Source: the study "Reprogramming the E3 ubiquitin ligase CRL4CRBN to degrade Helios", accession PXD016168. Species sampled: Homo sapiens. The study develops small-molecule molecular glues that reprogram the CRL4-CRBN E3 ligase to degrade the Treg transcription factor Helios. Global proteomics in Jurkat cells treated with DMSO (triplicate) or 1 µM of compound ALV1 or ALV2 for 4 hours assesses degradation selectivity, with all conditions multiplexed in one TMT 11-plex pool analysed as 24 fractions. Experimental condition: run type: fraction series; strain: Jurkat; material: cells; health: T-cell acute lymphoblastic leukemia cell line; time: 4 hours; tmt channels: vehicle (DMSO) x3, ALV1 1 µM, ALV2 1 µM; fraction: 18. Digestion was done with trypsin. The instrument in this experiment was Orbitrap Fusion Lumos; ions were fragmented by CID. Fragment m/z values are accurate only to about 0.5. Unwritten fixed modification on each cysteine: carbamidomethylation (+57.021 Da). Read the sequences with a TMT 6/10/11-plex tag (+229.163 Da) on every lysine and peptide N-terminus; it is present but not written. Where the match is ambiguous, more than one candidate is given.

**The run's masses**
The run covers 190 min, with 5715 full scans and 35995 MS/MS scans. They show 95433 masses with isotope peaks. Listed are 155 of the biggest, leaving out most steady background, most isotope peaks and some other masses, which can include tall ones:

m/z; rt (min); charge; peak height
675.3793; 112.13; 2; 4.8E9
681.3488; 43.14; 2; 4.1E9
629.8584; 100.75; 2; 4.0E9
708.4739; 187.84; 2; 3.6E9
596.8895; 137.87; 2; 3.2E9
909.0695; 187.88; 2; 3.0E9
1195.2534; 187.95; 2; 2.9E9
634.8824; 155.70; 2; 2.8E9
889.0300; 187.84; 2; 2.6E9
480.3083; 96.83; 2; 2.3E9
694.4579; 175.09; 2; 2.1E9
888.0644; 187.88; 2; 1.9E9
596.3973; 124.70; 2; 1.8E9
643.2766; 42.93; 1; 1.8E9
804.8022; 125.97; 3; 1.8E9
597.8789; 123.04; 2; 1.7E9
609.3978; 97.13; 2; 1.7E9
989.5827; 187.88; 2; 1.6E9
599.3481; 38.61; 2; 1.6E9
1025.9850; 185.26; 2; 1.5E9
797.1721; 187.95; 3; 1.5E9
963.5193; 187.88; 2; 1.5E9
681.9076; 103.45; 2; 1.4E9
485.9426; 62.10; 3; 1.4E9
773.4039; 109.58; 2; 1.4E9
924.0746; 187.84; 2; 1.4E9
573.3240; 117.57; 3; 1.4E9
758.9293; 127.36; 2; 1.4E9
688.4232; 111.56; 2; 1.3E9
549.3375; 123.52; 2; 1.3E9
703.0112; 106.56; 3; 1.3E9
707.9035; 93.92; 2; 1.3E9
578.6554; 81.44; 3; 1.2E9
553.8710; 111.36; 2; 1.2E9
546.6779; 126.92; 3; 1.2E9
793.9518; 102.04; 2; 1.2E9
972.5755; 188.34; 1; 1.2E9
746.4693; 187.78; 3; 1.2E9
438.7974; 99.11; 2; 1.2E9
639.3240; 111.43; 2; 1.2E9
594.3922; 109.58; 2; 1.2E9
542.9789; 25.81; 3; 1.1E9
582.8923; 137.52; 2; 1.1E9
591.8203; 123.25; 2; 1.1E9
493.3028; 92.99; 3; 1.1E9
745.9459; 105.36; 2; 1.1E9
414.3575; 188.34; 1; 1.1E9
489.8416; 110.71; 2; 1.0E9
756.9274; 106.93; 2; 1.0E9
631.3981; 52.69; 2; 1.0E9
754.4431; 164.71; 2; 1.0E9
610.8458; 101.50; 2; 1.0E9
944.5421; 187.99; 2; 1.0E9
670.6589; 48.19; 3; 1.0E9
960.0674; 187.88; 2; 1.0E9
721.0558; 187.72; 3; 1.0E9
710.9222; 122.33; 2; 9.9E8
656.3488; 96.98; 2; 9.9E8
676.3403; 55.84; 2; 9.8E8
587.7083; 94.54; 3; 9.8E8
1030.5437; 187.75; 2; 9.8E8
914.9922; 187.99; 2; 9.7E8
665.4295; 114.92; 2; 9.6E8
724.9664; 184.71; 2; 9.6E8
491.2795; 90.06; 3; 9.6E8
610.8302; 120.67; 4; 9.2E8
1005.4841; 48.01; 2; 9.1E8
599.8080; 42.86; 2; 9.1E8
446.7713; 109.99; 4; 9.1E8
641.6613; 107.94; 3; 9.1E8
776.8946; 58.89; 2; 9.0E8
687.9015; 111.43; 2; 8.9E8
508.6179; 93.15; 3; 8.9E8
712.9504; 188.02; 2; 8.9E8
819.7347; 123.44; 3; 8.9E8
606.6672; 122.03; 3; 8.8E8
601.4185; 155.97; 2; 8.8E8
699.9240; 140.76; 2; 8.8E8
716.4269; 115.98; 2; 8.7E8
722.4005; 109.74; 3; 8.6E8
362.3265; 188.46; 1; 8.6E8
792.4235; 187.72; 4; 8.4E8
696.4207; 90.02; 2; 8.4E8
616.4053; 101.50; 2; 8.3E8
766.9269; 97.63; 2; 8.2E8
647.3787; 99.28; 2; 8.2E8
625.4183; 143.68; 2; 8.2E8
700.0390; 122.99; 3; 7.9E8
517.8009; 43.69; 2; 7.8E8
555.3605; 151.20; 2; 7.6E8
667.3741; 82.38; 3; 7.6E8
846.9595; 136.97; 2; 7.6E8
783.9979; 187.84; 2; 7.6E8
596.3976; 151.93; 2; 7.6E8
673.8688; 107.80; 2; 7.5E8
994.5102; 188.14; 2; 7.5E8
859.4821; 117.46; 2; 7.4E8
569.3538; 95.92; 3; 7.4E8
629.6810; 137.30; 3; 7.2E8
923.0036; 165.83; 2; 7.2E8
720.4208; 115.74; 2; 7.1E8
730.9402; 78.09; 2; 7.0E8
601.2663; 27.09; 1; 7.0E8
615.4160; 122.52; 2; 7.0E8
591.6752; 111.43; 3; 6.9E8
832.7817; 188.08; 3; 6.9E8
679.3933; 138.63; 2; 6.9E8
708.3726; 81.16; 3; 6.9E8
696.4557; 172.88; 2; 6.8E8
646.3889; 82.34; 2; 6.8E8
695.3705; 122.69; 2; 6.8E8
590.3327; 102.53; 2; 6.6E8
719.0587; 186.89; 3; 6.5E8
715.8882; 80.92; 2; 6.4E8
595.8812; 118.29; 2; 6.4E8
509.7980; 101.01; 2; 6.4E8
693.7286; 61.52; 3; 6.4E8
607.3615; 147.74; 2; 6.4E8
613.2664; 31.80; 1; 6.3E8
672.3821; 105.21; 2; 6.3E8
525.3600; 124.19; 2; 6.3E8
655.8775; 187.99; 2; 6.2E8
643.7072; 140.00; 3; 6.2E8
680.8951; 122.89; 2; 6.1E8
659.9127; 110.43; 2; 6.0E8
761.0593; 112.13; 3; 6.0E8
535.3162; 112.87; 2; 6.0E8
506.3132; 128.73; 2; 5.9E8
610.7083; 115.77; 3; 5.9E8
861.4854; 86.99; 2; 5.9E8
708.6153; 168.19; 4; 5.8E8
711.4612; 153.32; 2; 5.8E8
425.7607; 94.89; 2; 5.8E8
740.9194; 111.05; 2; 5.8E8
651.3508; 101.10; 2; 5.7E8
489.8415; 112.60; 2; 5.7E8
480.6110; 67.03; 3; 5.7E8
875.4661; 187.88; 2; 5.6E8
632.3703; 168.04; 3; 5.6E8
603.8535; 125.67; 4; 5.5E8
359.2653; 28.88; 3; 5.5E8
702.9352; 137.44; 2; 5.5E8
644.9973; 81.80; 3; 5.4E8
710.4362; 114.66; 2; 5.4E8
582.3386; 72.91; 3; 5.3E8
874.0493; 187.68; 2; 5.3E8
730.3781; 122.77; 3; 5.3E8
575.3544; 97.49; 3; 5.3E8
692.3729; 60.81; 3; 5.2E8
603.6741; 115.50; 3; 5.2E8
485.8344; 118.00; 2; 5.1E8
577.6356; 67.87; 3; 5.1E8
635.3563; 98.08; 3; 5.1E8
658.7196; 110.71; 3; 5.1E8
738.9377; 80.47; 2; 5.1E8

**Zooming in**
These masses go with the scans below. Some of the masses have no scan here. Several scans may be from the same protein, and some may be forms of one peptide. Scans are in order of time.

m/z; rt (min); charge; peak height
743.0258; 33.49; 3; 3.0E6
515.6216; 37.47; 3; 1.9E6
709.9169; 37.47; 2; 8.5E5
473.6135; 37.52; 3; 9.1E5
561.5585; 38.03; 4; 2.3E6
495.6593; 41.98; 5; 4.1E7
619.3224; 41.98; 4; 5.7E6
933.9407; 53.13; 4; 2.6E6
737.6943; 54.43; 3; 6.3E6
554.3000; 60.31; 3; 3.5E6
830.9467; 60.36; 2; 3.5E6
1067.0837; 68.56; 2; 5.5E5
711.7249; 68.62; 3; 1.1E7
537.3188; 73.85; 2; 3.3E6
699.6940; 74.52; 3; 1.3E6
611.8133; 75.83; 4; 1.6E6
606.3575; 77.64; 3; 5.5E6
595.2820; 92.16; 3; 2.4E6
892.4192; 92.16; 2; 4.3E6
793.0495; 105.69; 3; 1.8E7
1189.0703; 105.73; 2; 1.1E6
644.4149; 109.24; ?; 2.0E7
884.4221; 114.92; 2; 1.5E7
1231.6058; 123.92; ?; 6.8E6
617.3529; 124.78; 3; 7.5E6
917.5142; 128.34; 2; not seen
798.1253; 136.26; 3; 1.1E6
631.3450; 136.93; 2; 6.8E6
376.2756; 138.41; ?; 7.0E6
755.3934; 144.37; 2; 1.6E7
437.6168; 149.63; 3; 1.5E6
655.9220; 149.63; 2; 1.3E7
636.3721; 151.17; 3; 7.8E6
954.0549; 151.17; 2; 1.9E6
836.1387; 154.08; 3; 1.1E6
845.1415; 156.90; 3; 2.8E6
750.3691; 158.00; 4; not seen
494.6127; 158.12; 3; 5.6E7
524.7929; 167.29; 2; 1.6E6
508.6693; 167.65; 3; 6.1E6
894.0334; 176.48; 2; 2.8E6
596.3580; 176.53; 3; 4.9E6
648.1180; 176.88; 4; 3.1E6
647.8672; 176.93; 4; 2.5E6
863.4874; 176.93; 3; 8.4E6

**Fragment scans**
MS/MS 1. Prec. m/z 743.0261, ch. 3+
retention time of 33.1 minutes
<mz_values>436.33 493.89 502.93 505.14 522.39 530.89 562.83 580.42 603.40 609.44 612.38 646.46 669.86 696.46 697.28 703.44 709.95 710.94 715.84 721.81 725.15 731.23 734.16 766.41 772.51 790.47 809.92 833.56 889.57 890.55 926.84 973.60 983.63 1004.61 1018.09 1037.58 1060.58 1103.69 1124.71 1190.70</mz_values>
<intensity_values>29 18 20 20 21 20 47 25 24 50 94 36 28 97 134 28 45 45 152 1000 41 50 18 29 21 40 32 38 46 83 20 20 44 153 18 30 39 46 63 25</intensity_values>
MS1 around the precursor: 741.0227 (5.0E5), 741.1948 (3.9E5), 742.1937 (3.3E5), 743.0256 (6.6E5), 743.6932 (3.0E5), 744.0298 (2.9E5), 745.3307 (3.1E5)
Sequence: NSSQGSVDVSM(ox)GHSSFISR
Chance of being right: 99%
Protein: Forkhead box protein K2 (FOXK2, Q01167)
Ions assigned:
- 522.39: y4
- 609.44: y5
- 696.46: y6
- 833.56: y7
- 890.55: y8
- 1037.58: y9
- 1124.71: y10
- 562.83: y10 2+
- 612.38: y11 2+
- 646.46: b4
- 703.44: b5
- 790.47: b6
- 889.57: b7
- 1004.61: b8
- 1103.69: b9
- 1190.70: b10
- 766.41: b13 2+
- 809.92: b14 2+
- 983.63: b17 2+
- 603.40: y11-H2O 2+
- 772.51: b6-H2O

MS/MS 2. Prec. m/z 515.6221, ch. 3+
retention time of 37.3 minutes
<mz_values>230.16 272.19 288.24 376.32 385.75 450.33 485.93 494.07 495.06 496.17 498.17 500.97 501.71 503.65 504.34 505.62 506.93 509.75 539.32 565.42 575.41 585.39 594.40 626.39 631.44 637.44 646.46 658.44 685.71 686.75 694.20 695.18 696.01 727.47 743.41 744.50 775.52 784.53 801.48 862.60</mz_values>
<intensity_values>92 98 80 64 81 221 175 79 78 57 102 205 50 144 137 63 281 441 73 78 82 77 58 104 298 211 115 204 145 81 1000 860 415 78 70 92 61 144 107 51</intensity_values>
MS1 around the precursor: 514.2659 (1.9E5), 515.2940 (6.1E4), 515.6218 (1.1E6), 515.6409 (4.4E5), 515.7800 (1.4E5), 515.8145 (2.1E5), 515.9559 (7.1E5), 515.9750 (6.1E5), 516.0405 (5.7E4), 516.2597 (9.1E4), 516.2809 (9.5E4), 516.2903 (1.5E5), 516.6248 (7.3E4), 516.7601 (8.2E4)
Sequence: WSQLGTSQRPR
Chance of being right: 99%
Protein: Sentrin-specific protease 3 (SENP3, Q9H4L4)
Ions assigned:
- 272.19: y2
- 565.42: y10 2+
- 631.44: b3
- 637.44: b9 2+
- 539.32: y4-NH3
- 626.39: y5-NH3
- 744.50: y6 or b4
- 784.53: b5-NH3 or y7-NH3
- 801.48: y7 or b5
- 509.75: precursor-H2O 3+

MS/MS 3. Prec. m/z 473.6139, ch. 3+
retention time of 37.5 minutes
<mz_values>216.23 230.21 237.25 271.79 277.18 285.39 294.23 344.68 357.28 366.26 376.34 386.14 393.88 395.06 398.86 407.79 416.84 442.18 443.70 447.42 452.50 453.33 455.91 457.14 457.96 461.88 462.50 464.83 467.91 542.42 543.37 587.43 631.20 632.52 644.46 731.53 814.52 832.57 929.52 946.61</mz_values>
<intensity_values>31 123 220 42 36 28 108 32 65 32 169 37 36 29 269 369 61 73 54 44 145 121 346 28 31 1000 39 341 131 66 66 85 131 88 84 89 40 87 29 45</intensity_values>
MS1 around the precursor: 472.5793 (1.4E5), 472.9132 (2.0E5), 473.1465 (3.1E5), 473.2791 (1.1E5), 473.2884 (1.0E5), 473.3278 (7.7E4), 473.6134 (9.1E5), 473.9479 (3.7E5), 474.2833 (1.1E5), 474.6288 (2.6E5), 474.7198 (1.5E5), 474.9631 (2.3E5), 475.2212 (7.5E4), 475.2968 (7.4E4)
Sequence: EALTSTNPK
Chance of being right: 99%
Protein: a variant or close relative of Regulation of nuclear pre-mRNA domain-containing protein 2 (RPRD2, Q5VT52)
Ions assigned:
- 376.34: y1
- 237.25: y2 2+
- 587.43: y3
- 294.23: y3 2+
- 344.68: y4 2+
- 644.46: b4
- 731.53: b5
- 366.26: b5 2+
- 832.57: b6
- 416.84: b6 2+
- 946.61: b7
- 357.28: b5-H2O 2+
- 814.52: b6-H2O
- 407.79: b6-H2O 2+
- 929.52: b7-NH3
- 464.83: b7-H2O 2+
- 467.91: precursor-H2O 3+

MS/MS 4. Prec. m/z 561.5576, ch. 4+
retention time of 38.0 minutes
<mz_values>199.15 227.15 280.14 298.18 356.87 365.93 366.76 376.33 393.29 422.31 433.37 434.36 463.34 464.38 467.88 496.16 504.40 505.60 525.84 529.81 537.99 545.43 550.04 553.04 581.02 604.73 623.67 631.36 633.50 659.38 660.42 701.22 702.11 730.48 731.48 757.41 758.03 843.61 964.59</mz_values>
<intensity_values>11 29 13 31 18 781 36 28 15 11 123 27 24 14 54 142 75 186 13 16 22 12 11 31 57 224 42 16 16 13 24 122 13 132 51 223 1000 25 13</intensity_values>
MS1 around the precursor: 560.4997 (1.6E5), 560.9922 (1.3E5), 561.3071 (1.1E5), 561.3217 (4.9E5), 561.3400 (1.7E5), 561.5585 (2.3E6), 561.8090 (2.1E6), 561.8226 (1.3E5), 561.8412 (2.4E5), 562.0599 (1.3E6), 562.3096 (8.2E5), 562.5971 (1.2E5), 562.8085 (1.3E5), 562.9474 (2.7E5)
Sequence: QQHHQPMVQGIPEAGK
Chance of being right: 90%
Protein: Protein unc-13 homolog D (UNC13D, Q70J99)
Ions assigned:
- 376.33: y1
- 433.37: y2
- 504.40: y3
- 730.48: y5
- 365.93: y5 2+
- 843.61: y6
- 701.22: b10 2+
- 757.41: b11 2+
- 505.60: b11 3+
- 604.73: b14 3+
- 434.36: y2 M+1
- 731.48: y5 M+1

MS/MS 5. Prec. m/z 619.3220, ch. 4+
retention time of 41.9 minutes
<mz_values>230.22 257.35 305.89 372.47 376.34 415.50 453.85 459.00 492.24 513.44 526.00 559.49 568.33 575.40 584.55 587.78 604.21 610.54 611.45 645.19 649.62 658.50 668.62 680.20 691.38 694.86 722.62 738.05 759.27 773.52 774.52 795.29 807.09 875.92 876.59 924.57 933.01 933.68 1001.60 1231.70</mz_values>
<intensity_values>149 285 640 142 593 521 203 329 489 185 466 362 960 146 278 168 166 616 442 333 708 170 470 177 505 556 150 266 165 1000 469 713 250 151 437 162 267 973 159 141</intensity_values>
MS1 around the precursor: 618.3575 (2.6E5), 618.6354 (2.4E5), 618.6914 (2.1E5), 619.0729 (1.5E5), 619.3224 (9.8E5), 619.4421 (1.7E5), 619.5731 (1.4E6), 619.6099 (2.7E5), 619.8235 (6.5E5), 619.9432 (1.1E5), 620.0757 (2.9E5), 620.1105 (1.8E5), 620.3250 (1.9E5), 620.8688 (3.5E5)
Sequence: LSEVDIDDDERPHNPHK
Chance of being right: 99%
Protein: Spliceosome-associated protein CWC27 homolog (CWC27, Q6UX04)
Ions assigned:
- 376.34: y1
- 513.44: y2
- 257.35: y2 2+
- 610.54: y3
- 305.89: y3 2+
- 415.50: y8 3+
- 680.20: y9 2+
- 453.85: y9 3+
- 492.24: y10 3+
- 795.29: y11 2+
- 568.33: y12 3+
- 559.49: b3
- 658.50: b4
- 773.52: b5
- 1001.60: b7
- 1231.70: b9
- 759.27: b11 2+
- 875.92: b13 2+
- 584.55: b13 3+
- 933.01: b14 2+
- 774.52: b5 M+1

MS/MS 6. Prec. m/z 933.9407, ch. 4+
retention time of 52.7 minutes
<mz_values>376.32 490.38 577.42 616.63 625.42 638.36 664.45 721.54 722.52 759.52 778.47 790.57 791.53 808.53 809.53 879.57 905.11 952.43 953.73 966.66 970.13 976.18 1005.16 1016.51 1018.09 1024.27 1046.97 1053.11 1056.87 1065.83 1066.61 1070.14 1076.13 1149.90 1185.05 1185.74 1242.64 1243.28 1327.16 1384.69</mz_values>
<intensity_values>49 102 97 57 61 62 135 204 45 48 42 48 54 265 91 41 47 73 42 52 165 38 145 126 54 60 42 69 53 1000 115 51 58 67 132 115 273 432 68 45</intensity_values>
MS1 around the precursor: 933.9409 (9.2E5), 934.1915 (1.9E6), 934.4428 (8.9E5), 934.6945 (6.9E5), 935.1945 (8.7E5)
Sequence: AGSSASS(ph)PPSASSSPHPSAAVPAADPADSASGSSNK
Chance of being right: 25%
Lower-ranked matches: AGSSASSPPSASSS(ph)PHPSAAVPAADPADSASGSSNK - 20%; AGSSAS(ph)SPPSASSSPHPSAAVPAADPADSASGSSNK - 5%; AGSSASSPPSASSSPHPS(ph)AAVPAADPADSASGSSNK - 5%
Positional isomers that this scan does not fully resolve.
Protein: Terminal nucleotidyltransferase 4B (TENT4B, Q8NDF8), if the peptide is right
Ions assigned for the first candidate:
- 376.32: y1
- 490.38: y2
- 577.42: y3
- 664.45: y4
- 721.54: y5
- 808.53: y6
- 879.57: y7
- 625.42: y11 2+
- 1065.83: b21 2+
- 1185.05: b24 2+
- 790.57: y6-H2O
- 791.53: y6-NH3
- 759.52: b7-H3PO4
- 722.52: y5 M+1
- 809.53: y6 M+1

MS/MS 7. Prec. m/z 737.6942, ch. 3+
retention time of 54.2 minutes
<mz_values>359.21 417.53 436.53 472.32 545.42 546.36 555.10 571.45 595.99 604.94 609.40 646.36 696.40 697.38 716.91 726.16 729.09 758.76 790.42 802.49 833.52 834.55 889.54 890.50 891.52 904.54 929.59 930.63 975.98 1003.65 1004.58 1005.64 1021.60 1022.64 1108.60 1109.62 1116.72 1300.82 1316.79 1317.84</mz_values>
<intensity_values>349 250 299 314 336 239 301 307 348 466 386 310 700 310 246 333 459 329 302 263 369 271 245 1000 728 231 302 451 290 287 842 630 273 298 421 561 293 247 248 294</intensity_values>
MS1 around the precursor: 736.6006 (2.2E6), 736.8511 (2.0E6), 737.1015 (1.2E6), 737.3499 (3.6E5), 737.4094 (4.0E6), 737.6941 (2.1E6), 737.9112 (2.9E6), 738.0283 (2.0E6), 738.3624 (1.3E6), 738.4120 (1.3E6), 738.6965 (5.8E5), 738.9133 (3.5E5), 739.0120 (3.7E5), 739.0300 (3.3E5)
Against scan 1, the neutral mass is about 16.00 Da lighter. Recurring here: that scan's b4, b6, b7, b8, y5, y6, y7 and y8. Shifted by that mass, divided by the ion's charge: that scan's b13 2+ to 758.76, y9 to 1021.60, y10 to 1108.60, y10 2+ to 555.10.
Sequence: NSSQGSVDVSMGHSSFISR
Chance of being right: 99%
Protein: Forkhead box protein K2 (FOXK2, Q01167)
Ions assigned:
- 609.40: y5
- 696.40: y6
- 833.52: y7
- 417.53: y7 2+
- 890.50: y8
- 1021.60: y9
- 1108.60: y10
- 555.10: y10 2+
- 646.36: b4
- 790.42: b6
- 889.54: b7
- 1004.58: b8
- 595.99: b10 2+
- 758.76: b13 2+
- 697.38: y6 M+1
- 891.52: y8 M+1
- 1005.64: b8 M+1

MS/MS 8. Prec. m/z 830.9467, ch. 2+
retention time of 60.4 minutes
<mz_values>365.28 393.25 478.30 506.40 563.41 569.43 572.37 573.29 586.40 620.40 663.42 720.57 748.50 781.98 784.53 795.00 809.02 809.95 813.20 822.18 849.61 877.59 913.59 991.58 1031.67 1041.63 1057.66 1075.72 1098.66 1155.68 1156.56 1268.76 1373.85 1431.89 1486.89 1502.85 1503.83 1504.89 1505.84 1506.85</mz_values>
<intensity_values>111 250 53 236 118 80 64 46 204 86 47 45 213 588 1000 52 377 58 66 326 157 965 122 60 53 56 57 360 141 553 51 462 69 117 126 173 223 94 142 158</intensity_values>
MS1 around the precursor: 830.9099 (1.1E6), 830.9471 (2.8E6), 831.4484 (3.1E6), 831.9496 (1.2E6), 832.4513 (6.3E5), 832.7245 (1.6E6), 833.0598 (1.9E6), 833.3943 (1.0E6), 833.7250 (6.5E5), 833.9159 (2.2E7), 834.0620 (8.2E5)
Sequence: YLGGQEPTPSNIR
Chance of being right: 99%
Protein: Large proline-rich protein BAG6 (BAG6, P46379)
Ions assigned:
- 586.40: y5
- 784.53: y7
- 913.59: y8
- 1041.63: y9
- 1098.66: y10
- 1155.68: y11
- 1268.76: y12
- 393.25: b1
- 506.40: b2
- 563.41: b3
- 620.40: b4
- 748.50: b5
- 877.59: b6
- 1075.72: b8
- 1373.85: b11
- 1486.89: b12
- 1057.66: b8-H2O
- 365.28: a1
- 478.30: a2
- 720.57: a5
- 849.61: a6
- 822.18: precursor-H2O 2+
- 1156.56: y11 M+1

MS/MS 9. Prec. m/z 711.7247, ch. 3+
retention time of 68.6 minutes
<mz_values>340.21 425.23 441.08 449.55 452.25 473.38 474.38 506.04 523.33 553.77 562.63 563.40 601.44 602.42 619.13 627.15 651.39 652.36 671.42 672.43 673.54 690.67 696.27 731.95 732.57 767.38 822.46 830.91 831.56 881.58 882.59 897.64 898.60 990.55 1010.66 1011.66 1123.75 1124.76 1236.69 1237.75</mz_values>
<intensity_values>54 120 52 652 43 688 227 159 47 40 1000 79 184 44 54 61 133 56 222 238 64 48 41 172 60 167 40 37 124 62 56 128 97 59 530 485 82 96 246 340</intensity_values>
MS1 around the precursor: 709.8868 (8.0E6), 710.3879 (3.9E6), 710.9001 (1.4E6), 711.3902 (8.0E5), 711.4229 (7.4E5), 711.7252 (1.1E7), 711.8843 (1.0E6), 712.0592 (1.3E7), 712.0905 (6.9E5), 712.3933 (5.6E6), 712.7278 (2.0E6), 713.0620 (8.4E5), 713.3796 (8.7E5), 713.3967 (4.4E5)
Sequence: EGSPAPLEPEPGAAQPK
Chance of being right: 99%
Protein: Forkhead box protein K2 (FOXK2, Q01167)
Ions assigned:
- 473.38: y2
- 601.44: y3
- 672.43: y4
- 897.64: y7
- 449.55: y7 2+
- 1123.75: y9
- 562.63: y9 2+
- 627.15: y10 2+
- 671.42: b5
- 881.58: b7
- 1010.66: b8
- 506.04: b8 2+
- 1236.69: b10
- 619.13: b10 2+
- 830.91: b15 2+
- 767.38: y13 2+ or b14 2+
- 474.38: y2 M+1
- 602.42: y3 M+1
- 673.54: y4 M+1

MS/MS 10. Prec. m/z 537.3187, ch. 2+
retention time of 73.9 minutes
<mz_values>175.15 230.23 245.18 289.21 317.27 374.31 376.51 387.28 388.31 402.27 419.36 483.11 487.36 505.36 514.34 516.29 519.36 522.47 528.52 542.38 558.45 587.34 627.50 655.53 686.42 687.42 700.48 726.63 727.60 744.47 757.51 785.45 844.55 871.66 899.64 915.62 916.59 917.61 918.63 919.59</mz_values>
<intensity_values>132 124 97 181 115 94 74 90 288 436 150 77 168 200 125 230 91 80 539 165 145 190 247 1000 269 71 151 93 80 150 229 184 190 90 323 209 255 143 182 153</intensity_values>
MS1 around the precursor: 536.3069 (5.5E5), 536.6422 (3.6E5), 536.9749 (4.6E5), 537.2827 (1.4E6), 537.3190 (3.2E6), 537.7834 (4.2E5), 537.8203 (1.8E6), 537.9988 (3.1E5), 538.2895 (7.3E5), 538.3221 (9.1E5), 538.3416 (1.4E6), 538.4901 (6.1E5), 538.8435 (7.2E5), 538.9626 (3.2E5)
Sequence: SGPALPFR
Chance of being right: 95%
Protein: Nuclear factor related to kappa-B-binding protein (NFRKB, Q6P4R8)
Ions assigned:
- 175.15: y1
- 419.36: y3
- 700.48: y6
- 757.51: y7
- 317.27: b1
- 374.31: b2
- 542.38: b4
- 655.53: b5
- 899.64: b7
- 402.27: y3-NH3
- 289.21: a1
- 627.50: a5
- 871.66: a7
- 528.52: precursor-H2O 2+

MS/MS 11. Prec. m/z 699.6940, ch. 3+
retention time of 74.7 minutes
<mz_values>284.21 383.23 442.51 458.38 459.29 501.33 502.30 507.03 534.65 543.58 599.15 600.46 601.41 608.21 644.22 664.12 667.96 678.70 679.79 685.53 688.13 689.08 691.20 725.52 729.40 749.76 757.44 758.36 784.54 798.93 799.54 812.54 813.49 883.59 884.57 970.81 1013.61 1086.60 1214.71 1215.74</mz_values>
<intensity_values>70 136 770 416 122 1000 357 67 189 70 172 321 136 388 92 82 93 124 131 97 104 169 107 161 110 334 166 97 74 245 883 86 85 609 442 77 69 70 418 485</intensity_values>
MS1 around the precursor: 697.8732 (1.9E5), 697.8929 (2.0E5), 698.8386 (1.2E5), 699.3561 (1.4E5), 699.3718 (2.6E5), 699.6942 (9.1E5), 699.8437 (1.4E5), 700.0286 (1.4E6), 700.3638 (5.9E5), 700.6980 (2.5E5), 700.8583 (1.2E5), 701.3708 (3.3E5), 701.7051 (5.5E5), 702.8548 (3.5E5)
Sequence: EVPGLSGSEEPGEVPQTR
Chance of being right: 90%
Protein: Protein unc-13 homolog D (UNC13D, Q70J99)
Ions assigned:
- 501.33: y4
- 600.46: y5
- 729.40: y6
- 883.59: y8
- 442.51: y8 2+
- 507.03: y9 2+
- 458.38: b2
- 725.52: b5
- 812.54: b6
- 543.58: b9 2+
- 1214.71: b10
- 608.21: b10 2+
- 749.76: b13 2+
- 798.93: b14 2+
- 534.65: b9-H2O 2+
- 599.15: b10-H2O 2+
- 784.54: a6
- 459.29: b2 M+1
- 502.30: y4 M+1
- 601.41: y5 M+1
- 884.57: y8 M+1

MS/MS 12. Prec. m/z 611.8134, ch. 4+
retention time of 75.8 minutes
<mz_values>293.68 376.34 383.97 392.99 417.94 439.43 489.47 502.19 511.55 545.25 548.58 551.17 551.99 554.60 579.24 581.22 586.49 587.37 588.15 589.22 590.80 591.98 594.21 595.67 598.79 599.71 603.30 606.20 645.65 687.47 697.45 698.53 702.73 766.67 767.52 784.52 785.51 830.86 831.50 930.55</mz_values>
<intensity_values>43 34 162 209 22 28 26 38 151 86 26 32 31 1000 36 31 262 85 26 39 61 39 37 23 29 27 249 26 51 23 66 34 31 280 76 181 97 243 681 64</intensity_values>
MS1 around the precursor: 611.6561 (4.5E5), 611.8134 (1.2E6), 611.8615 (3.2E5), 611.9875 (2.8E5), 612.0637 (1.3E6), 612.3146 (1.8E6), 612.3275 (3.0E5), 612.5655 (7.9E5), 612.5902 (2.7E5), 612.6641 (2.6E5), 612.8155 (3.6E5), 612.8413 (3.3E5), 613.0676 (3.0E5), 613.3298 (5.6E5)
Sequence: SFFHQHYLGGQEPTPSNIR
Chance of being right: 90%
Protein: Large proline-rich protein BAG6 (BAG6, P46379)
Ions assigned:
- 489.47: y4
- 586.49: y5
- 293.68: y5 2+
- 687.47: y6
- 784.52: y7
- 392.99: y7 2+
- 766.67: b11 2+
- 511.55: b11 3+
- 830.86: b12 2+
- 554.60: b12 3+
- 587.37: y5 M+1
- 785.51: y7 M+1

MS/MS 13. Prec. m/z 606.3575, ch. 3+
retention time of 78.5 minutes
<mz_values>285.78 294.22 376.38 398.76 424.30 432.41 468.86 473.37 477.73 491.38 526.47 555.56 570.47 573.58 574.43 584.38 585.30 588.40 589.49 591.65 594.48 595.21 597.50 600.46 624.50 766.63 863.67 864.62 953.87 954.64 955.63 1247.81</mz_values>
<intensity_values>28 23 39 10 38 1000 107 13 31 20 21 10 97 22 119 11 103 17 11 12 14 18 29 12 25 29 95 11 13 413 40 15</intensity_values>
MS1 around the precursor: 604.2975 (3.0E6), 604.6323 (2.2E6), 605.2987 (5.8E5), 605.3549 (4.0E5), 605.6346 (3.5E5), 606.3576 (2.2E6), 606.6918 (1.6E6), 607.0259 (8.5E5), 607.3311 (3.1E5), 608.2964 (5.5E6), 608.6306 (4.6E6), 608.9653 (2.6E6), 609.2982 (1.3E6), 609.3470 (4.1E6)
Sequence: EPVGPSSAPPVPPK
Chance of being right: 90%
Protein: Regulation of nuclear pre-mRNA domain-containing protein 2 (RPRD2, Q5VT52)
Ions assigned:
- 376.38: y1
- 570.47: y3
- 285.78: y3 2+
- 766.63: y5
- 863.67: y6
- 432.41: y6 2+
- 954.64: b8
- 477.73: b8 2+
- 526.47: b9 2+
- 574.43: b10 2+
- 1247.81: b11
- 624.50: b11 2+
- 468.86: b8-H2O 2+
- 864.62: y6 M+1
- 955.63: b8 M+1

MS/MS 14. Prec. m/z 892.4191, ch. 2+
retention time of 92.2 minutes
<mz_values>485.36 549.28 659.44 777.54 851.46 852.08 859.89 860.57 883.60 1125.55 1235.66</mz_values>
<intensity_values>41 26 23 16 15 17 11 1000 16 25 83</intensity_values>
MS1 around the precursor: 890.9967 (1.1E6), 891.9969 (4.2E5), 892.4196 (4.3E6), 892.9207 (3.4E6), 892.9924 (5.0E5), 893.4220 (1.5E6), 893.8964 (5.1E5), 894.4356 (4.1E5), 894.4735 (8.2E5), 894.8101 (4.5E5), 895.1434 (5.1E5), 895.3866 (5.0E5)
Sequence: GM(ox)DSCSLEIANWR
Chance of being right: 90%
Protein: Kinesin-like protein KIF22 (KIF22, Q14807)
Ions assigned:
- 659.44: y5
- 1235.66: y10
- 549.28: b3
- 1125.55: b8

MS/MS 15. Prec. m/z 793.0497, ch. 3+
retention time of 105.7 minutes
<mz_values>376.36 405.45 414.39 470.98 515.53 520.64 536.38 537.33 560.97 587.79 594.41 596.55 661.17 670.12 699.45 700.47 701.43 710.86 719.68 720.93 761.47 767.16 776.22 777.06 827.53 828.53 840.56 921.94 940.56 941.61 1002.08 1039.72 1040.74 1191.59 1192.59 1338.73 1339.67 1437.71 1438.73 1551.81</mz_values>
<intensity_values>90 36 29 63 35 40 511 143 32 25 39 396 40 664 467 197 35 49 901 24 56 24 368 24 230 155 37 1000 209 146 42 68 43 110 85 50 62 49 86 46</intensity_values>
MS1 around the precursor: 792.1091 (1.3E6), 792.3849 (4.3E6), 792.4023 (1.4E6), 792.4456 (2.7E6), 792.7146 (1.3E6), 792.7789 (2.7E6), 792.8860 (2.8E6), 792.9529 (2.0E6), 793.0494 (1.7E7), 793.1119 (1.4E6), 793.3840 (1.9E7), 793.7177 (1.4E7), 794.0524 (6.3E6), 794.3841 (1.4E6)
Sequence: QNNDSDCGAFVLQYCK
Chance of being right: 99%
Protein: Sentrin-specific protease 3 (SENP3, Q9H4L4)
Ions assigned:
- 376.36: y1
- 536.38: y2
- 699.45: y3
- 827.53: y4
- 414.39: y4 2+
- 940.56: y5
- 470.98: y5 2+
- 1039.72: y6
- 520.64: y6 2+
- 701.43: b4
- 560.97: b8 2+
- 1191.59: b9
- 596.55: b9 2+
- 1338.73: b10
- 670.12: b10 2+
- 1437.71: b11
- 719.68: b11 2+
- 776.22: b12 2+
- 767.16: b12-H2O 2+
- 537.33: y2 M+1
- 700.47: y3 M+1
- 828.53: y4 M+1
- 941.61: y5 M+1
- 1040.74: y6 M+1
- 1192.59: b9 M+1

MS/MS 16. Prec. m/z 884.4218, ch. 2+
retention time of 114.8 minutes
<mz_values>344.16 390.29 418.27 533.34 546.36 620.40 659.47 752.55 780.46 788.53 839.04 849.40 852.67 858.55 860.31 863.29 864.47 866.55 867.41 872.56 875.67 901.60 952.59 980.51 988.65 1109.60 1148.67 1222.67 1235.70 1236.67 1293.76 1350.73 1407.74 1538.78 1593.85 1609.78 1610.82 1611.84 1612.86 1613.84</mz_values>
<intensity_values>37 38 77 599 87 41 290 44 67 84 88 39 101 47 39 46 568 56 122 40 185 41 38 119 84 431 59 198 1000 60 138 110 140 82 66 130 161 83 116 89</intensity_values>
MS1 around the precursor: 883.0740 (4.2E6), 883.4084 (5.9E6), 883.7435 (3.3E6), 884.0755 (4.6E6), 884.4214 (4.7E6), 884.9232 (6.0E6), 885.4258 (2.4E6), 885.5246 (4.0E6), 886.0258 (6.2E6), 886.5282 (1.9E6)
Against scan 14, the neutral mass is about 15.99 Da lighter. The peaks in common include scan 14's y5 and y10. Shifted by that mass: that scan's b3 to 533.34, b8 to 1109.60.
Sequence: GMDSCSLEIANWR
Chance of being right: 99%
Protein: Kinesin-like protein KIF22 (KIF22, Q14807)
Ions assigned:
- 546.36: y4
- 659.47: y5
- 788.53: y6
- 901.60: y7
- 988.65: y8
- 1148.67: y9
- 1235.70: y10
- 1350.73: y11
- 418.27: b2
- 533.34: b3
- 620.40: b4
- 780.46: b5
- 867.41: b6
- 980.51: b7
- 1109.60: b8
- 1222.67: b9
- 1293.76: b10
- 1407.74: b11
- 1593.85: b12
- 344.16: y2-NH3
- 849.40: b6-H2O
- 390.29: a2
- 752.55: a5
- 952.59: a7
- 875.67: precursor-H2O 2+
- 1236.67: y10 M+1

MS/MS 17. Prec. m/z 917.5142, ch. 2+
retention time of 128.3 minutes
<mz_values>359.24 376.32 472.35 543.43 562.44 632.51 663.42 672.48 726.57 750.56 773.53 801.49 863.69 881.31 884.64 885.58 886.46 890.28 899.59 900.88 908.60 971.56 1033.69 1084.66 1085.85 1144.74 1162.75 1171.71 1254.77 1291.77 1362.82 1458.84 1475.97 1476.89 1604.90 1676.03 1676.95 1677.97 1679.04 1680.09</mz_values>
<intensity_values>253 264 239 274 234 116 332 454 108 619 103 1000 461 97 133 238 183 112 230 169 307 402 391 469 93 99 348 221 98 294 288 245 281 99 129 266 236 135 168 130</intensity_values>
Sequence: ELAEQ(deam)LGLSTGEK
Chance of being right: 98%
Protein: Eukaryotic translation initiation factor 3 subunit G (EIF3G, O75821)
Ions assigned:
- 376.32: y1
- 562.44: y3
- 663.42: y4
- 750.56: y5
- 863.69: y6
- 1033.69: y8
- 1162.75: y9
- 1291.77: y10
- 1362.82: y11
- 1475.97: y12
- 359.24: b1
- 472.35: b2
- 543.43: b3
- 672.48: b4
- 801.49: b5
- 971.56: b7
- 1084.66: b8
- 1171.71: b9
- 1458.84: b12
- 1144.74: y9-H2O
- 1254.77: b10-H2O
- 773.53: a5
- 908.60: precursor-H2O 2+
- 1085.85: b8 M+1
- 1476.89: y12 M+1

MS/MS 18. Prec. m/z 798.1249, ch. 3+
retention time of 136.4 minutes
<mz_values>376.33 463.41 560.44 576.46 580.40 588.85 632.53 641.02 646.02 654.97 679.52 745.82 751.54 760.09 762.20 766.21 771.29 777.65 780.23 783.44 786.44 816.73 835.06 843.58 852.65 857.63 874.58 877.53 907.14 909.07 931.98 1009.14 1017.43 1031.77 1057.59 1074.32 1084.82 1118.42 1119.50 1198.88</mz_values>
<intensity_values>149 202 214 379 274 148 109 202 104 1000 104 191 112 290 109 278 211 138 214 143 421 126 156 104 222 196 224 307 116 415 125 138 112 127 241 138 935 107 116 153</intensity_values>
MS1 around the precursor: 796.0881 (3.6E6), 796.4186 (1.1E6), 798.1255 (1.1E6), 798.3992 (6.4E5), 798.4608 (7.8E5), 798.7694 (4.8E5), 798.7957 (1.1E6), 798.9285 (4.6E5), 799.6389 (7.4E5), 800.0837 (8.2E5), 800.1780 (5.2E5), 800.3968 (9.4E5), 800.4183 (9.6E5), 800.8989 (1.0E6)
Sequence: TPAPATTTSHNPLANILSK
Chance of being right: 99%
Protein: Regulation of nuclear pre-mRNA domain-containing protein 2 (RPRD2, Q5VT52)
Ions assigned:
- 376.33: y1
- 463.41: y2
- 576.46: y3
- 874.58: y6
- 1084.82: y8
- 1198.88: y9
- 1031.77: y18 2+
- 1057.59: b9
- 654.97: b11 2+
- 760.09: b13 2+
- 852.65: b15 2+
- 909.07: b16 2+
- 1009.14: b18 2+
- 857.63: y6-NH3
- 588.85: b10-H2O 2+
- 646.02: b11-H2O 2+
- 786.44: b14-H2O 2+
- 843.58: b15-H2O 2+

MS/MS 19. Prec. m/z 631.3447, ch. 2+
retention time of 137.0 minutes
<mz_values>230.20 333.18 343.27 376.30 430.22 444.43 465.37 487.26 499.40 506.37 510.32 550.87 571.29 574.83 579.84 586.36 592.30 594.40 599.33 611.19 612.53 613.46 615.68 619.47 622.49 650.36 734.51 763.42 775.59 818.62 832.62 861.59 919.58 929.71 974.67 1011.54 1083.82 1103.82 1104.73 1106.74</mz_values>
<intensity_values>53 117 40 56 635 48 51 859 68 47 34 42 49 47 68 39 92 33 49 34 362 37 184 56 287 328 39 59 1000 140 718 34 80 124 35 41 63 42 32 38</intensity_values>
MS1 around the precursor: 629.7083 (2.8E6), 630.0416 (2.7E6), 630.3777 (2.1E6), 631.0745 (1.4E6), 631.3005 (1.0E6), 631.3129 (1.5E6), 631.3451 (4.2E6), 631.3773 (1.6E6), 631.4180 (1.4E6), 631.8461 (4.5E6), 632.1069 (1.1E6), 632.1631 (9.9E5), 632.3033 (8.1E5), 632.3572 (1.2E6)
Sequence: GVLLYGPPGC
Chance of being right: 99%
Protein: ATPase family gene 2 protein homolog B (AFG2B, Q9BVQ7) (or a close relative)
Ions assigned:
- 333.18: y3
- 430.22: y4
- 487.26: y5
- 650.36: y6
- 763.42: y7
- 499.40: b3
- 612.53: b4
- 775.59: b5
- 832.62: b6
- 929.71: b7
- 1083.82: b9
- 594.40: b4-H2O
- 622.49: precursor-H2O 2+
- 613.46: b4 M+1

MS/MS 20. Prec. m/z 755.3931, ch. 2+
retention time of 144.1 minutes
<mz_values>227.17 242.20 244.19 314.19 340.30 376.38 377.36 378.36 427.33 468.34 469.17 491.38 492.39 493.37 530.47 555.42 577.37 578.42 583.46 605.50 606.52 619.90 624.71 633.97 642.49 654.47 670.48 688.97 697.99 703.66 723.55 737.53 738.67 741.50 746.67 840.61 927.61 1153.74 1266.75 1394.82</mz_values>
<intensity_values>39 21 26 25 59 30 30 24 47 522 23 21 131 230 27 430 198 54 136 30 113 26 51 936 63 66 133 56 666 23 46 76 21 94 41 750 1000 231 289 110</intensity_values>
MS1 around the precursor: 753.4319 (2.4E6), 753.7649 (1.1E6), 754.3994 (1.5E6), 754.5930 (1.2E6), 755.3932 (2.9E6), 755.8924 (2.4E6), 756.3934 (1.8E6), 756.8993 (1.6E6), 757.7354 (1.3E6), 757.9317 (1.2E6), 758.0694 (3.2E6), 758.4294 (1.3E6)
Sequence: NFSYVSPELQP
Chance of being right: 99%
Protein: Protein kinase C eta type (PRKCH, P24723)
Ions assigned:
- 244.19: y2
- 583.46: y5
- 670.48: y6
- 491.38: b2
- 578.42: b3
- 741.50: b4
- 840.61: b5
- 927.61: b6
- 1153.74: b8
- 1266.75: b9
- 1394.82: b10
- 227.17: y2-NH3
- 340.30: y3-NH3
- 468.34: y4-H2O
- 723.55: b4-H2O
- 746.67: precursor-H2O 2+
- 469.17: y4-H2O M+1

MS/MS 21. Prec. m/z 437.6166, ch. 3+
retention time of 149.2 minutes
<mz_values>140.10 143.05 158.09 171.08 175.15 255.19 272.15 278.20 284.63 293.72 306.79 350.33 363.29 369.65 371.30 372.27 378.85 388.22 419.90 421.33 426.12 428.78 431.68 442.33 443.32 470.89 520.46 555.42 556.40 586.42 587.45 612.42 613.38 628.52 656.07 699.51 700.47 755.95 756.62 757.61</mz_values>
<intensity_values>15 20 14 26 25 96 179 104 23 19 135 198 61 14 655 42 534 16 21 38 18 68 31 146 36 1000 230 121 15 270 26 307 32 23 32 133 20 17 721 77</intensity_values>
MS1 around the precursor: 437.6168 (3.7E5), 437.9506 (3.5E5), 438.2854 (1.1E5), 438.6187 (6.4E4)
Sequence: ALTALGLAVPR
Chance of being right: 99%
Protein: ATPase family gene 2 protein homolog B (AFG2B, Q9BVQ7)
Ions assigned:
- 175.15: y1
- 272.15: y2
- 371.30: y3
- 442.33: y4
- 555.42: y5
- 278.20: y5 2+
- 612.42: y6
- 306.79: y6 2+
- 363.29: y7 2+
- 586.42: b4
- 699.51: b5
- 350.33: b5 2+
- 756.62: b6
- 378.85: b6 2+
- 470.89: b8 2+
- 520.46: b9 2+
- 255.19: y2-NH3
- 431.68: precursor-H2O 3+
- 372.27: y3 M+1
- 443.32: y4 M+1
- 556.40: y5 M+1
- 587.45: b4 M+1
- 613.38: y6 M+1
- 700.47: b5 M+1
- 757.61: b6 M+1

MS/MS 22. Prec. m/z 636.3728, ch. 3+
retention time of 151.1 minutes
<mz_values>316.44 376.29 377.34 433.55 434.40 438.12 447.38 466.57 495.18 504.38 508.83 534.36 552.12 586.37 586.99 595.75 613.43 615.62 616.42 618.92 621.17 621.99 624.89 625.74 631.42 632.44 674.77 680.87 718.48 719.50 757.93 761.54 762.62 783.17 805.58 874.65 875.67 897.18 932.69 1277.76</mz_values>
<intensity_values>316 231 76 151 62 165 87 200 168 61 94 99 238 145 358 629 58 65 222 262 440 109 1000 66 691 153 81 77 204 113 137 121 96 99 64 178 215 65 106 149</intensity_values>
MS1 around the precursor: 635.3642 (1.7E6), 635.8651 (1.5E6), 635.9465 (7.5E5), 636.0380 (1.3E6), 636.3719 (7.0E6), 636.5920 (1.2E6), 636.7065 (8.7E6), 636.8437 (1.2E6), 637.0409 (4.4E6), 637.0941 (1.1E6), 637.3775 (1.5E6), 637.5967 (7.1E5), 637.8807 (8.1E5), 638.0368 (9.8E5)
Sequence: YLLAALGGNSSPSAK
Chance of being right: 99%
Protein: Large ribosomal subunit protein P2 (RPLP2, P05387)
Ions assigned:
- 376.29: y1
- 447.38: y2
- 534.36: y3
- 631.42: y4
- 316.44: y4 2+
- 718.48: y5
- 805.58: y6
- 757.93: y14 2+
- 761.54: b5
- 874.65: b6
- 466.57: b7 2+
- 495.18: b8 2+
- 552.12: b9 2+
- 595.75: b10 2+
- 613.43: y4-H2O
- 586.37: b10-H2O 2+
- 377.34: y1 M+1
- 632.44: y4 M+1
- 719.50: y5 M+1

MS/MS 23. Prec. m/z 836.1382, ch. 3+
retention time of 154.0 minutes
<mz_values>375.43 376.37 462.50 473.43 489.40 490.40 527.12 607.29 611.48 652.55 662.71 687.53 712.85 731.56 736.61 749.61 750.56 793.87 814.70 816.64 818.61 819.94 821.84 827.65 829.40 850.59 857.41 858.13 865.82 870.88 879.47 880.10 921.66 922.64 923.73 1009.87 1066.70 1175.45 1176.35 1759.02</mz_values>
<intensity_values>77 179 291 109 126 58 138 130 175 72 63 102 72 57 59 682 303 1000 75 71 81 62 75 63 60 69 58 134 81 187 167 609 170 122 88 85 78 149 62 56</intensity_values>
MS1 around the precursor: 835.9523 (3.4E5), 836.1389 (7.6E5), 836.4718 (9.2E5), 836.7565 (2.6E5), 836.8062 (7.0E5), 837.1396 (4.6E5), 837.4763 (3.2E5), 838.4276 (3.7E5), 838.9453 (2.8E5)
Sequence: VIRPLDQ(deam)PSSFDATPYIK
Chance of being right: 95%
Protein: Cullin-associated NEDD8-dissociated protein 1 (CAND1, Q86VP6)
Ions assigned:
- 376.37: y1
- 489.40: y2
- 652.55: y3
- 749.61: y4
- 375.43: y4 2+
- 850.59: y5
- 921.66: y6
- 462.50: b6 2+
- 527.12: b7 2+
- 662.71: b10 2+
- 793.87: b12 2+
- 879.47: b14 2+
- 1009.87: b16 2+
- 731.56: y4-H2O
- 819.94: b13-H2O 2+
- 870.88: b14-H2O 2+ or b14-NH3 2+
- 750.56: y4 M+1
- 922.64: y6 M+1

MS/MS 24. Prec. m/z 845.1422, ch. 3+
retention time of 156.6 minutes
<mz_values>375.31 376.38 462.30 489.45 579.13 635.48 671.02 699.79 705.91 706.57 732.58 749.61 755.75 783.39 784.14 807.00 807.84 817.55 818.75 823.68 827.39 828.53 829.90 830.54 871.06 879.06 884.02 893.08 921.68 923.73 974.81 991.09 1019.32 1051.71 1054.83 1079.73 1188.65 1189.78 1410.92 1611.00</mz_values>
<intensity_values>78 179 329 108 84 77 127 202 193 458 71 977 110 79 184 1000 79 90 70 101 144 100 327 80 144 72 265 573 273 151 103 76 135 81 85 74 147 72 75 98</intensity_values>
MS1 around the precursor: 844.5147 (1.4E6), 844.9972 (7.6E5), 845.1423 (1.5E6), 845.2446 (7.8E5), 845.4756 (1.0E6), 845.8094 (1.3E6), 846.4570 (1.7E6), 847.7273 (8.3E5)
Sequence: VIRPLDQPSS(fo)FDATPYIK
Chance of being right: 25%
Lower-ranked matches: VIRPLDQPS(fo)SFDATPYIK - 15%
Positional isomers that this scan does not fully resolve.
Protein: Cullin-associated NEDD8-dissociated protein 1 (CAND1, Q86VP6), if the peptide is right
Ions assigned for the first candidate:
- 376.38: y1
- 489.45: y2
- 749.61: y4
- 375.31: y4 2+
- 921.68: y6
- 1611.00: y12
- 923.73: b6
- 462.30: b6 2+
- 1051.71: b7
- 807.00: b12 2+
- 893.08: b14 2+
- 1079.73: b17 2+
- 635.48: y3-NH3
- 732.58: y4-NH3
- 884.02: b14-H2O 2+

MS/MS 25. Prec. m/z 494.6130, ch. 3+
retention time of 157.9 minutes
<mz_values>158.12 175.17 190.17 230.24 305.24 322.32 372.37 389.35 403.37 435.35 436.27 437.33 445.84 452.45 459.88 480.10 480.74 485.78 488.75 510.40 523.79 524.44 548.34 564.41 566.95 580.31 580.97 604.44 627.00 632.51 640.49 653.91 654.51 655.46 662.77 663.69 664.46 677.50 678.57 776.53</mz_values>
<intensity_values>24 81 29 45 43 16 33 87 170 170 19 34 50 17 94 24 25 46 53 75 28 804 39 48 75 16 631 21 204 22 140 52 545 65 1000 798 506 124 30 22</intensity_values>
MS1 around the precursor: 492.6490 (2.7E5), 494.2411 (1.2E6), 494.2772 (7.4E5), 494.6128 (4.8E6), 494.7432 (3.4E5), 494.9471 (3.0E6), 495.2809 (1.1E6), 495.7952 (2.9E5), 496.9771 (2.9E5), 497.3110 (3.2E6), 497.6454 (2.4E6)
Sequence: unknown

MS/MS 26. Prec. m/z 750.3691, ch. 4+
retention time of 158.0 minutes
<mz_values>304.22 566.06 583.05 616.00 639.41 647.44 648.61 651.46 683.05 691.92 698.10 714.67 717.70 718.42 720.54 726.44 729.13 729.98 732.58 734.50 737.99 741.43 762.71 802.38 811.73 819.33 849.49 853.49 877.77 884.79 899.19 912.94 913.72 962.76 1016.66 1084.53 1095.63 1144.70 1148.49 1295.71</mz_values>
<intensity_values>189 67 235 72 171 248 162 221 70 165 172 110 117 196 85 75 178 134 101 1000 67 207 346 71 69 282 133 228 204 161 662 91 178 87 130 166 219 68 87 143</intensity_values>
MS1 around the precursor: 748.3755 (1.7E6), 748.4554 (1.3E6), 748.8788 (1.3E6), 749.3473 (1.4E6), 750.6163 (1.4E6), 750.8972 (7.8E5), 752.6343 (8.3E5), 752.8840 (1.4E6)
Sequence: RELPPGIGDMVELMGVQDQHM(ox)DER selected as M+1
Chance of being right: 99%
Protein: Janus kinase and microtubule-interacting protein 1 (JAKMIP1, Q96N16)
Ions assigned:
- 304.22: y2
- 566.06: y4
- 616.00: y10 2+
- 737.99: y12 2+
- 802.38: y13 2+
- 726.44: y19 3+
- 583.05: b9 2+
- 1295.71: b10
- 698.10: b11 2+
- 762.71: b12 2+
- 819.33: b13 2+
- 884.79: b14 2+
- 912.94: b15 2+
- 962.76: b16 2+
- 1084.53: b18 2+
- 1148.49: b19 2+
- 811.73: b20 3+
- 899.19: b22 3+

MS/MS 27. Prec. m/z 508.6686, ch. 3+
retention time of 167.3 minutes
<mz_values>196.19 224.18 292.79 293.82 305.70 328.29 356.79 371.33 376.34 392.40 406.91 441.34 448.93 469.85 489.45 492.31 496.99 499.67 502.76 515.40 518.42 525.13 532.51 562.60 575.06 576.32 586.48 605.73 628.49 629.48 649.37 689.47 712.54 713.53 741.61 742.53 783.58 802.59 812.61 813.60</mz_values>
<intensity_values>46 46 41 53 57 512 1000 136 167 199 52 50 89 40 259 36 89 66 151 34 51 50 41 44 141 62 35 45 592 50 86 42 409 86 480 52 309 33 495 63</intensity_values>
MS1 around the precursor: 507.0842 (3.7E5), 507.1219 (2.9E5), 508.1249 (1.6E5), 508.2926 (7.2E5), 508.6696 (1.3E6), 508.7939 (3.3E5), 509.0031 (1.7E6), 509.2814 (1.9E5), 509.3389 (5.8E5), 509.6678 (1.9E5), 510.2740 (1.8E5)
Sequence: ALTLIAGS(-h2o)PLK
Chance of being right: 90%
Protein: Cullin-associated NEDD8-dissociated protein 1 (CAND1, Q86VP6)
Ions assigned:
- 376.34: y1
- 489.45: y2
- 586.48: y3
- 293.82: y3 2+
- 328.29: y4 2+
- 712.54: y5
- 356.79: y5 2+
- 783.58: y6
- 392.40: y6 2+
- 448.93: y7 2+
- 515.40: b3
- 628.49: b4
- 741.61: b5
- 371.33: b5 2+
- 812.61: b6
- 406.91: b6 2+
- 469.85: b8 2+
- 518.42: b9 2+
- 575.06: b10 2+
- 502.76: precursor-H2O 3+
- 629.48: b4 M+1
- 713.53: y5 M+1
- 742.53: b5 M+1
- 813.60: b6 M+1

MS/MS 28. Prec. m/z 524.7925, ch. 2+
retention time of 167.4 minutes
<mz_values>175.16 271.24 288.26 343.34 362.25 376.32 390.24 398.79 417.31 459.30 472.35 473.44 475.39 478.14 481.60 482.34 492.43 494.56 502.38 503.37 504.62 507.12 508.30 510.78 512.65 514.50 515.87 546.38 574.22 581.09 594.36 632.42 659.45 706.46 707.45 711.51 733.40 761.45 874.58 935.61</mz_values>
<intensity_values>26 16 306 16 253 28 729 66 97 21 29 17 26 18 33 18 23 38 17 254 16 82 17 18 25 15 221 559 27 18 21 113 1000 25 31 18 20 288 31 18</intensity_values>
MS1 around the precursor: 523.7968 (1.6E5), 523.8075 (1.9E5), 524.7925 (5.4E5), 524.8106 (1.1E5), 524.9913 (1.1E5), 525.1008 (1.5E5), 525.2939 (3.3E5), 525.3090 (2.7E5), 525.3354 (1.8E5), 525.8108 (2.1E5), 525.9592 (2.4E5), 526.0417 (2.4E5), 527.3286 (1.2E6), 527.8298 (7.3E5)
Sequence: CIGVTNR
Chance of being right: 35%
Protein: Low-density lipoprotein receptor-related protein 2 (LRP2, P98164), if the peptide is right
Ions assigned:
- 175.16: y1
- 546.38: y5
- 659.45: y6
- 503.37: b2
- 874.58: b6
- 271.24: y2-H2O
- 472.35: y4-NH3
- 362.25: a1
- 475.39: a2
- 390.24: y3 or b1
- 515.87: precursor-H2O 2+

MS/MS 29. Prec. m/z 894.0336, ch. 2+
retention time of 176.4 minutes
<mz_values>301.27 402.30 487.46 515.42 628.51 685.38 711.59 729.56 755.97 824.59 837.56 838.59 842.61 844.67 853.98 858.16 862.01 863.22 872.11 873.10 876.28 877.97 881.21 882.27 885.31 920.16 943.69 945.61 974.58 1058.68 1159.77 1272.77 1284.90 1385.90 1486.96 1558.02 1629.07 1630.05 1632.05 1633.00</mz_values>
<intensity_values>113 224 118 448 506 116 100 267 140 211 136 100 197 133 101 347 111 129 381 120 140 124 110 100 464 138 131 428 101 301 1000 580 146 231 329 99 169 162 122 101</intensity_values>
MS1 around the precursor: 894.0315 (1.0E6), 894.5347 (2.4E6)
Sequence: ATLITITNNIGSIAR
Chance of being right: 99%
Protein: Pantothenate kinase 2, mitochondrial (PANK2, Q9BZ23)
Ions assigned:
- 844.67: y8
- 945.61: y9
- 1058.68: y10
- 1159.77: y11
- 1272.77: y12
- 1385.90: y13
- 1486.96: y14
- 301.27: b1
- 402.30: b2
- 515.42: b3
- 628.51: b4
- 729.56: b5
- 842.61: b6
- 943.69: b7
- 1284.90: b10
- 711.59: b5-H2O
- 824.59: b6-H2O
- 487.46: a3
- 885.31: precursor-H2O 2+

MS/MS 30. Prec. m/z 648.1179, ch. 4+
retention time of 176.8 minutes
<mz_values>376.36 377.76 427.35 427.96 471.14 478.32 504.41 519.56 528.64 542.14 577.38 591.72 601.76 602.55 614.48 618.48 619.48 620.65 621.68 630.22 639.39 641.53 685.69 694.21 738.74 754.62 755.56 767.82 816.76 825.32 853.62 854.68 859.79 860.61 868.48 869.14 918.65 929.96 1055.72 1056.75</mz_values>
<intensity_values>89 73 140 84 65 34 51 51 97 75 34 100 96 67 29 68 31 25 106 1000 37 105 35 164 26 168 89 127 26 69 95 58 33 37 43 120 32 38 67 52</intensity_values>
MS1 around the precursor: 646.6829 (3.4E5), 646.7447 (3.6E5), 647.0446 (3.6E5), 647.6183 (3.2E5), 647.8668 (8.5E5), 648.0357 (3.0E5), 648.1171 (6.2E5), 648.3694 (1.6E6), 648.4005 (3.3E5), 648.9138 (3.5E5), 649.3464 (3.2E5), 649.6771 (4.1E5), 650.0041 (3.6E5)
Sequence: QLGIIVSDFQPSSQAGLNQK selected as M+1
Chance of being right: 98%
Protein: Mediator of RNA polymerase II transcription subunit 10 (MED10, Q9BTT4)
Ions assigned:
- 376.36: y1
- 504.41: y2
- 618.48: y3
- 630.22: y10 2+
- 694.21: y11 2+
- 767.82: y12 2+
- 868.48: y14 2+
- 641.53: b4
- 754.62: b5
- 853.62: b6
- 427.35: b6 2+
- 1055.72: b8
- 619.48: y3 M+1
- 755.56: b5 M+1
- 854.68: b6 M+1

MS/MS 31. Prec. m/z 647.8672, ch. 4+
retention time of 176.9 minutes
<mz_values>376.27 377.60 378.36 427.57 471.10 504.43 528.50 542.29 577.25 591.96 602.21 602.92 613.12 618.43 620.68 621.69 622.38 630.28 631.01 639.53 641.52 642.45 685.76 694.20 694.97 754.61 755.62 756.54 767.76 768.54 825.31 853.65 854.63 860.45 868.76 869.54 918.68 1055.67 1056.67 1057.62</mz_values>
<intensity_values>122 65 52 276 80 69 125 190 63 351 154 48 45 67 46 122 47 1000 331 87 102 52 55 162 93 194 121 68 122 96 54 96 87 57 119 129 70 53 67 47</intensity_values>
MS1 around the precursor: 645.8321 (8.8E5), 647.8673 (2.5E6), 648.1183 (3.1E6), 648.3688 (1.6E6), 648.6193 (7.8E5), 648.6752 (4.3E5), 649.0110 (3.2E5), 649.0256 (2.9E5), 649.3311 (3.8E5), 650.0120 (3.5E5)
Sequence: QLGIIVSDFQPSSQAGLNQK
Chance of being right: 99%
Protein: Mediator of RNA polymerase II transcription subunit 10 (MED10, Q9BTT4)
Ions assigned:
- 376.27: y1
- 504.43: y2
- 618.43: y3
- 630.28: y10 2+
- 694.20: y11 2+
- 767.76: y12 2+
- 825.31: y13 2+
- 868.76: y14 2+
- 528.50: b3
- 641.52: b4
- 754.61: b5
- 853.65: b6
- 427.57: b6 2+
- 471.10: b7 2+
- 1055.67: b8
- 1056.67: y8-H2O
- 642.45: b4 M+1
- 755.62: b5 M+1

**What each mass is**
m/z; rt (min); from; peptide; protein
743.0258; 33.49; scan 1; NSSQGSVDVSM(ox)GHSSFISR; FOXK2
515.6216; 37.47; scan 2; WSQLGTSQRPR; SENP3
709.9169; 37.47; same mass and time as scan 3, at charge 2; EALTSTNPK; a variant or close relative of RPRD2
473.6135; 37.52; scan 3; EALTSTNPK; a variant or close relative of RPRD2
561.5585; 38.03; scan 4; QQHHQPMVQGIPEAGK; UNC13D
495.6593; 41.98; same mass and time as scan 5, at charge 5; LSEVDIDDDERPHNPHK; CWC27
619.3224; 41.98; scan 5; LSEVDIDDDERPHNPHK; CWC27
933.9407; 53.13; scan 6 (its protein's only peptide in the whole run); AGSSASS(ph)PPSASSSPHPSAAVPAADPADSASGSSNK (only a guess); TENT4B, if the peptide is right (rests on one peptide)
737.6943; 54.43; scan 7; NSSQGSVDVSMGHSSFISR; FOXK2
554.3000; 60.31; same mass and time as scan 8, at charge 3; YLGGQEPTPSNIR; BAG6
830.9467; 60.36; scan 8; YLGGQEPTPSNIR; BAG6
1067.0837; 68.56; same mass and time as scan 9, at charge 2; EGSPAPLEPEPGAAQPK; FOXK2
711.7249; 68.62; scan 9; EGSPAPLEPEPGAAQPK; FOXK2
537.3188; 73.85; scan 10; SGPALPFR; NFRKB
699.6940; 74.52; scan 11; EVPGLSGSEEPGEVPQTR; UNC13D
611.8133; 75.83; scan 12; SFFHQHYLGGQEPTPSNIR; BAG6
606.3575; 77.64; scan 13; EPVGPSSAPPVPPK; RPRD2
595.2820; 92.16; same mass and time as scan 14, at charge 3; GM(ox)DSCSLEIANWR; KIF22
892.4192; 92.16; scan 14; GM(ox)DSCSLEIANWR; KIF22
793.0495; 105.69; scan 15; QNNDSDCGAFVLQYCK; SENP3
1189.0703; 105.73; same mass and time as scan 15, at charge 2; QNNDSDCGAFVLQYCK; SENP3
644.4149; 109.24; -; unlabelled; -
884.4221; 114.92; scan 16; GMDSCSLEIANWR; KIF22
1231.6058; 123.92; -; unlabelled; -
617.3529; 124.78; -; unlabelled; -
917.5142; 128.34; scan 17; ELAEQ(deam)LGLSTGEK; EIF3G
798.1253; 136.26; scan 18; TPAPATTTSHNPLANILSK; RPRD2
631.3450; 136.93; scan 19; GVLLYGPPGC; AFG2B (or a close relative)
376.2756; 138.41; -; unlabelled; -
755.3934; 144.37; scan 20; NFSYVSPELQP; PRKCH
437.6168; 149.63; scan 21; ALTALGLAVPR; AFG2B
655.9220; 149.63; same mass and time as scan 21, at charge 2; ALTALGLAVPR; AFG2B
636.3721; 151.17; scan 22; YLLAALGGNSSPSAK; RPLP2
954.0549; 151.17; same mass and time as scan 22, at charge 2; YLLAALGGNSSPSAK; RPLP2
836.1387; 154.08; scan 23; VIRPLDQ(deam)PSSFDATPYIK; CAND1
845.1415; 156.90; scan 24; VIRPLDQPSS(fo)FDATPYIK (only a guess); CAND1, if the peptide is right
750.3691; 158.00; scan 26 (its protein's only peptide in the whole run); RELPPGIGDMVELMGVQDQHM(ox)DER selected as M+1; JAKMIP1 (rests on one peptide)
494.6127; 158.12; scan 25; unlabelled; -
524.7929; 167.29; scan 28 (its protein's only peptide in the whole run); CIGVTNR (only a guess); LRP2, if the peptide is right (rests on one peptide)
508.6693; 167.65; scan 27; ALTLIAGS(-h2o)PLK; CAND1
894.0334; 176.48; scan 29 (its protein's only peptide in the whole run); ATLITITNNIGSIAR; PANK2 (rests on one peptide)
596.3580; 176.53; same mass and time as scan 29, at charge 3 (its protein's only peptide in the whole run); ATLITITNNIGSIAR; PANK2 (rests on one peptide)
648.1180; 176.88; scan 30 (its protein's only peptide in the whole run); QLGIIVSDFQPSSQAGLNQK selected as M+1; MED10 (rests on one peptide)
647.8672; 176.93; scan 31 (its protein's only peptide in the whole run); QLGIIVSDFQPSSQAGLNQK; MED10 (rests on one peptide)
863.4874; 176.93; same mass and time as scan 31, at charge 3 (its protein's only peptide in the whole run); QLGIIVSDFQPSSQAGLNQK; MED10 (rests on one peptide)

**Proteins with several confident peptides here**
- Scans 1, 7 and 9: 2 peptides of Forkhead box protein K2 (FOXK2, Q01167). These scans cover residues 59-77 and 396-412 of its 660 residues.
- Scans 2 and 15: 2 peptides of Sentrin-specific protease 3 (SENP3, Q9H4L4). These scans cover residues 102-112 and 526-541 of its 574 residues.
- Scans 3, 13 and 18: 3 peptides of Regulation of nuclear pre-mRNA domain-containing protein 2 (RPRD2, Q5VT52) or of its close relatives.
- Scans 4 and 11: 2 peptides of Protein unc-13 homolog D (UNC13D, Q70J99). These scans cover residues 474-489 and 1024-1041 of its 1090 residues.
- Scans 8 and 12: 2 peptides of Large proline-rich protein BAG6 (BAG6, P46379). These scans cover residues 787-805 of its 1132 residues.
- Scans 19 and 21: 2 peptides of ATPase family gene 2 protein homolog B (AFG2B, Q9BVQ7). These scans cover residues 225-235 and 500-509 of its 753 residues. 1 of the peptides could also come from a close relative.
- Scans 23 and 27: 2 peptides of Cullin-associated NEDD8-dissociated protein 1 (CAND1, Q86VP6). These scans cover residues 549-566 and 631-641 of its 1230 residues. Scan 24 may belong here too.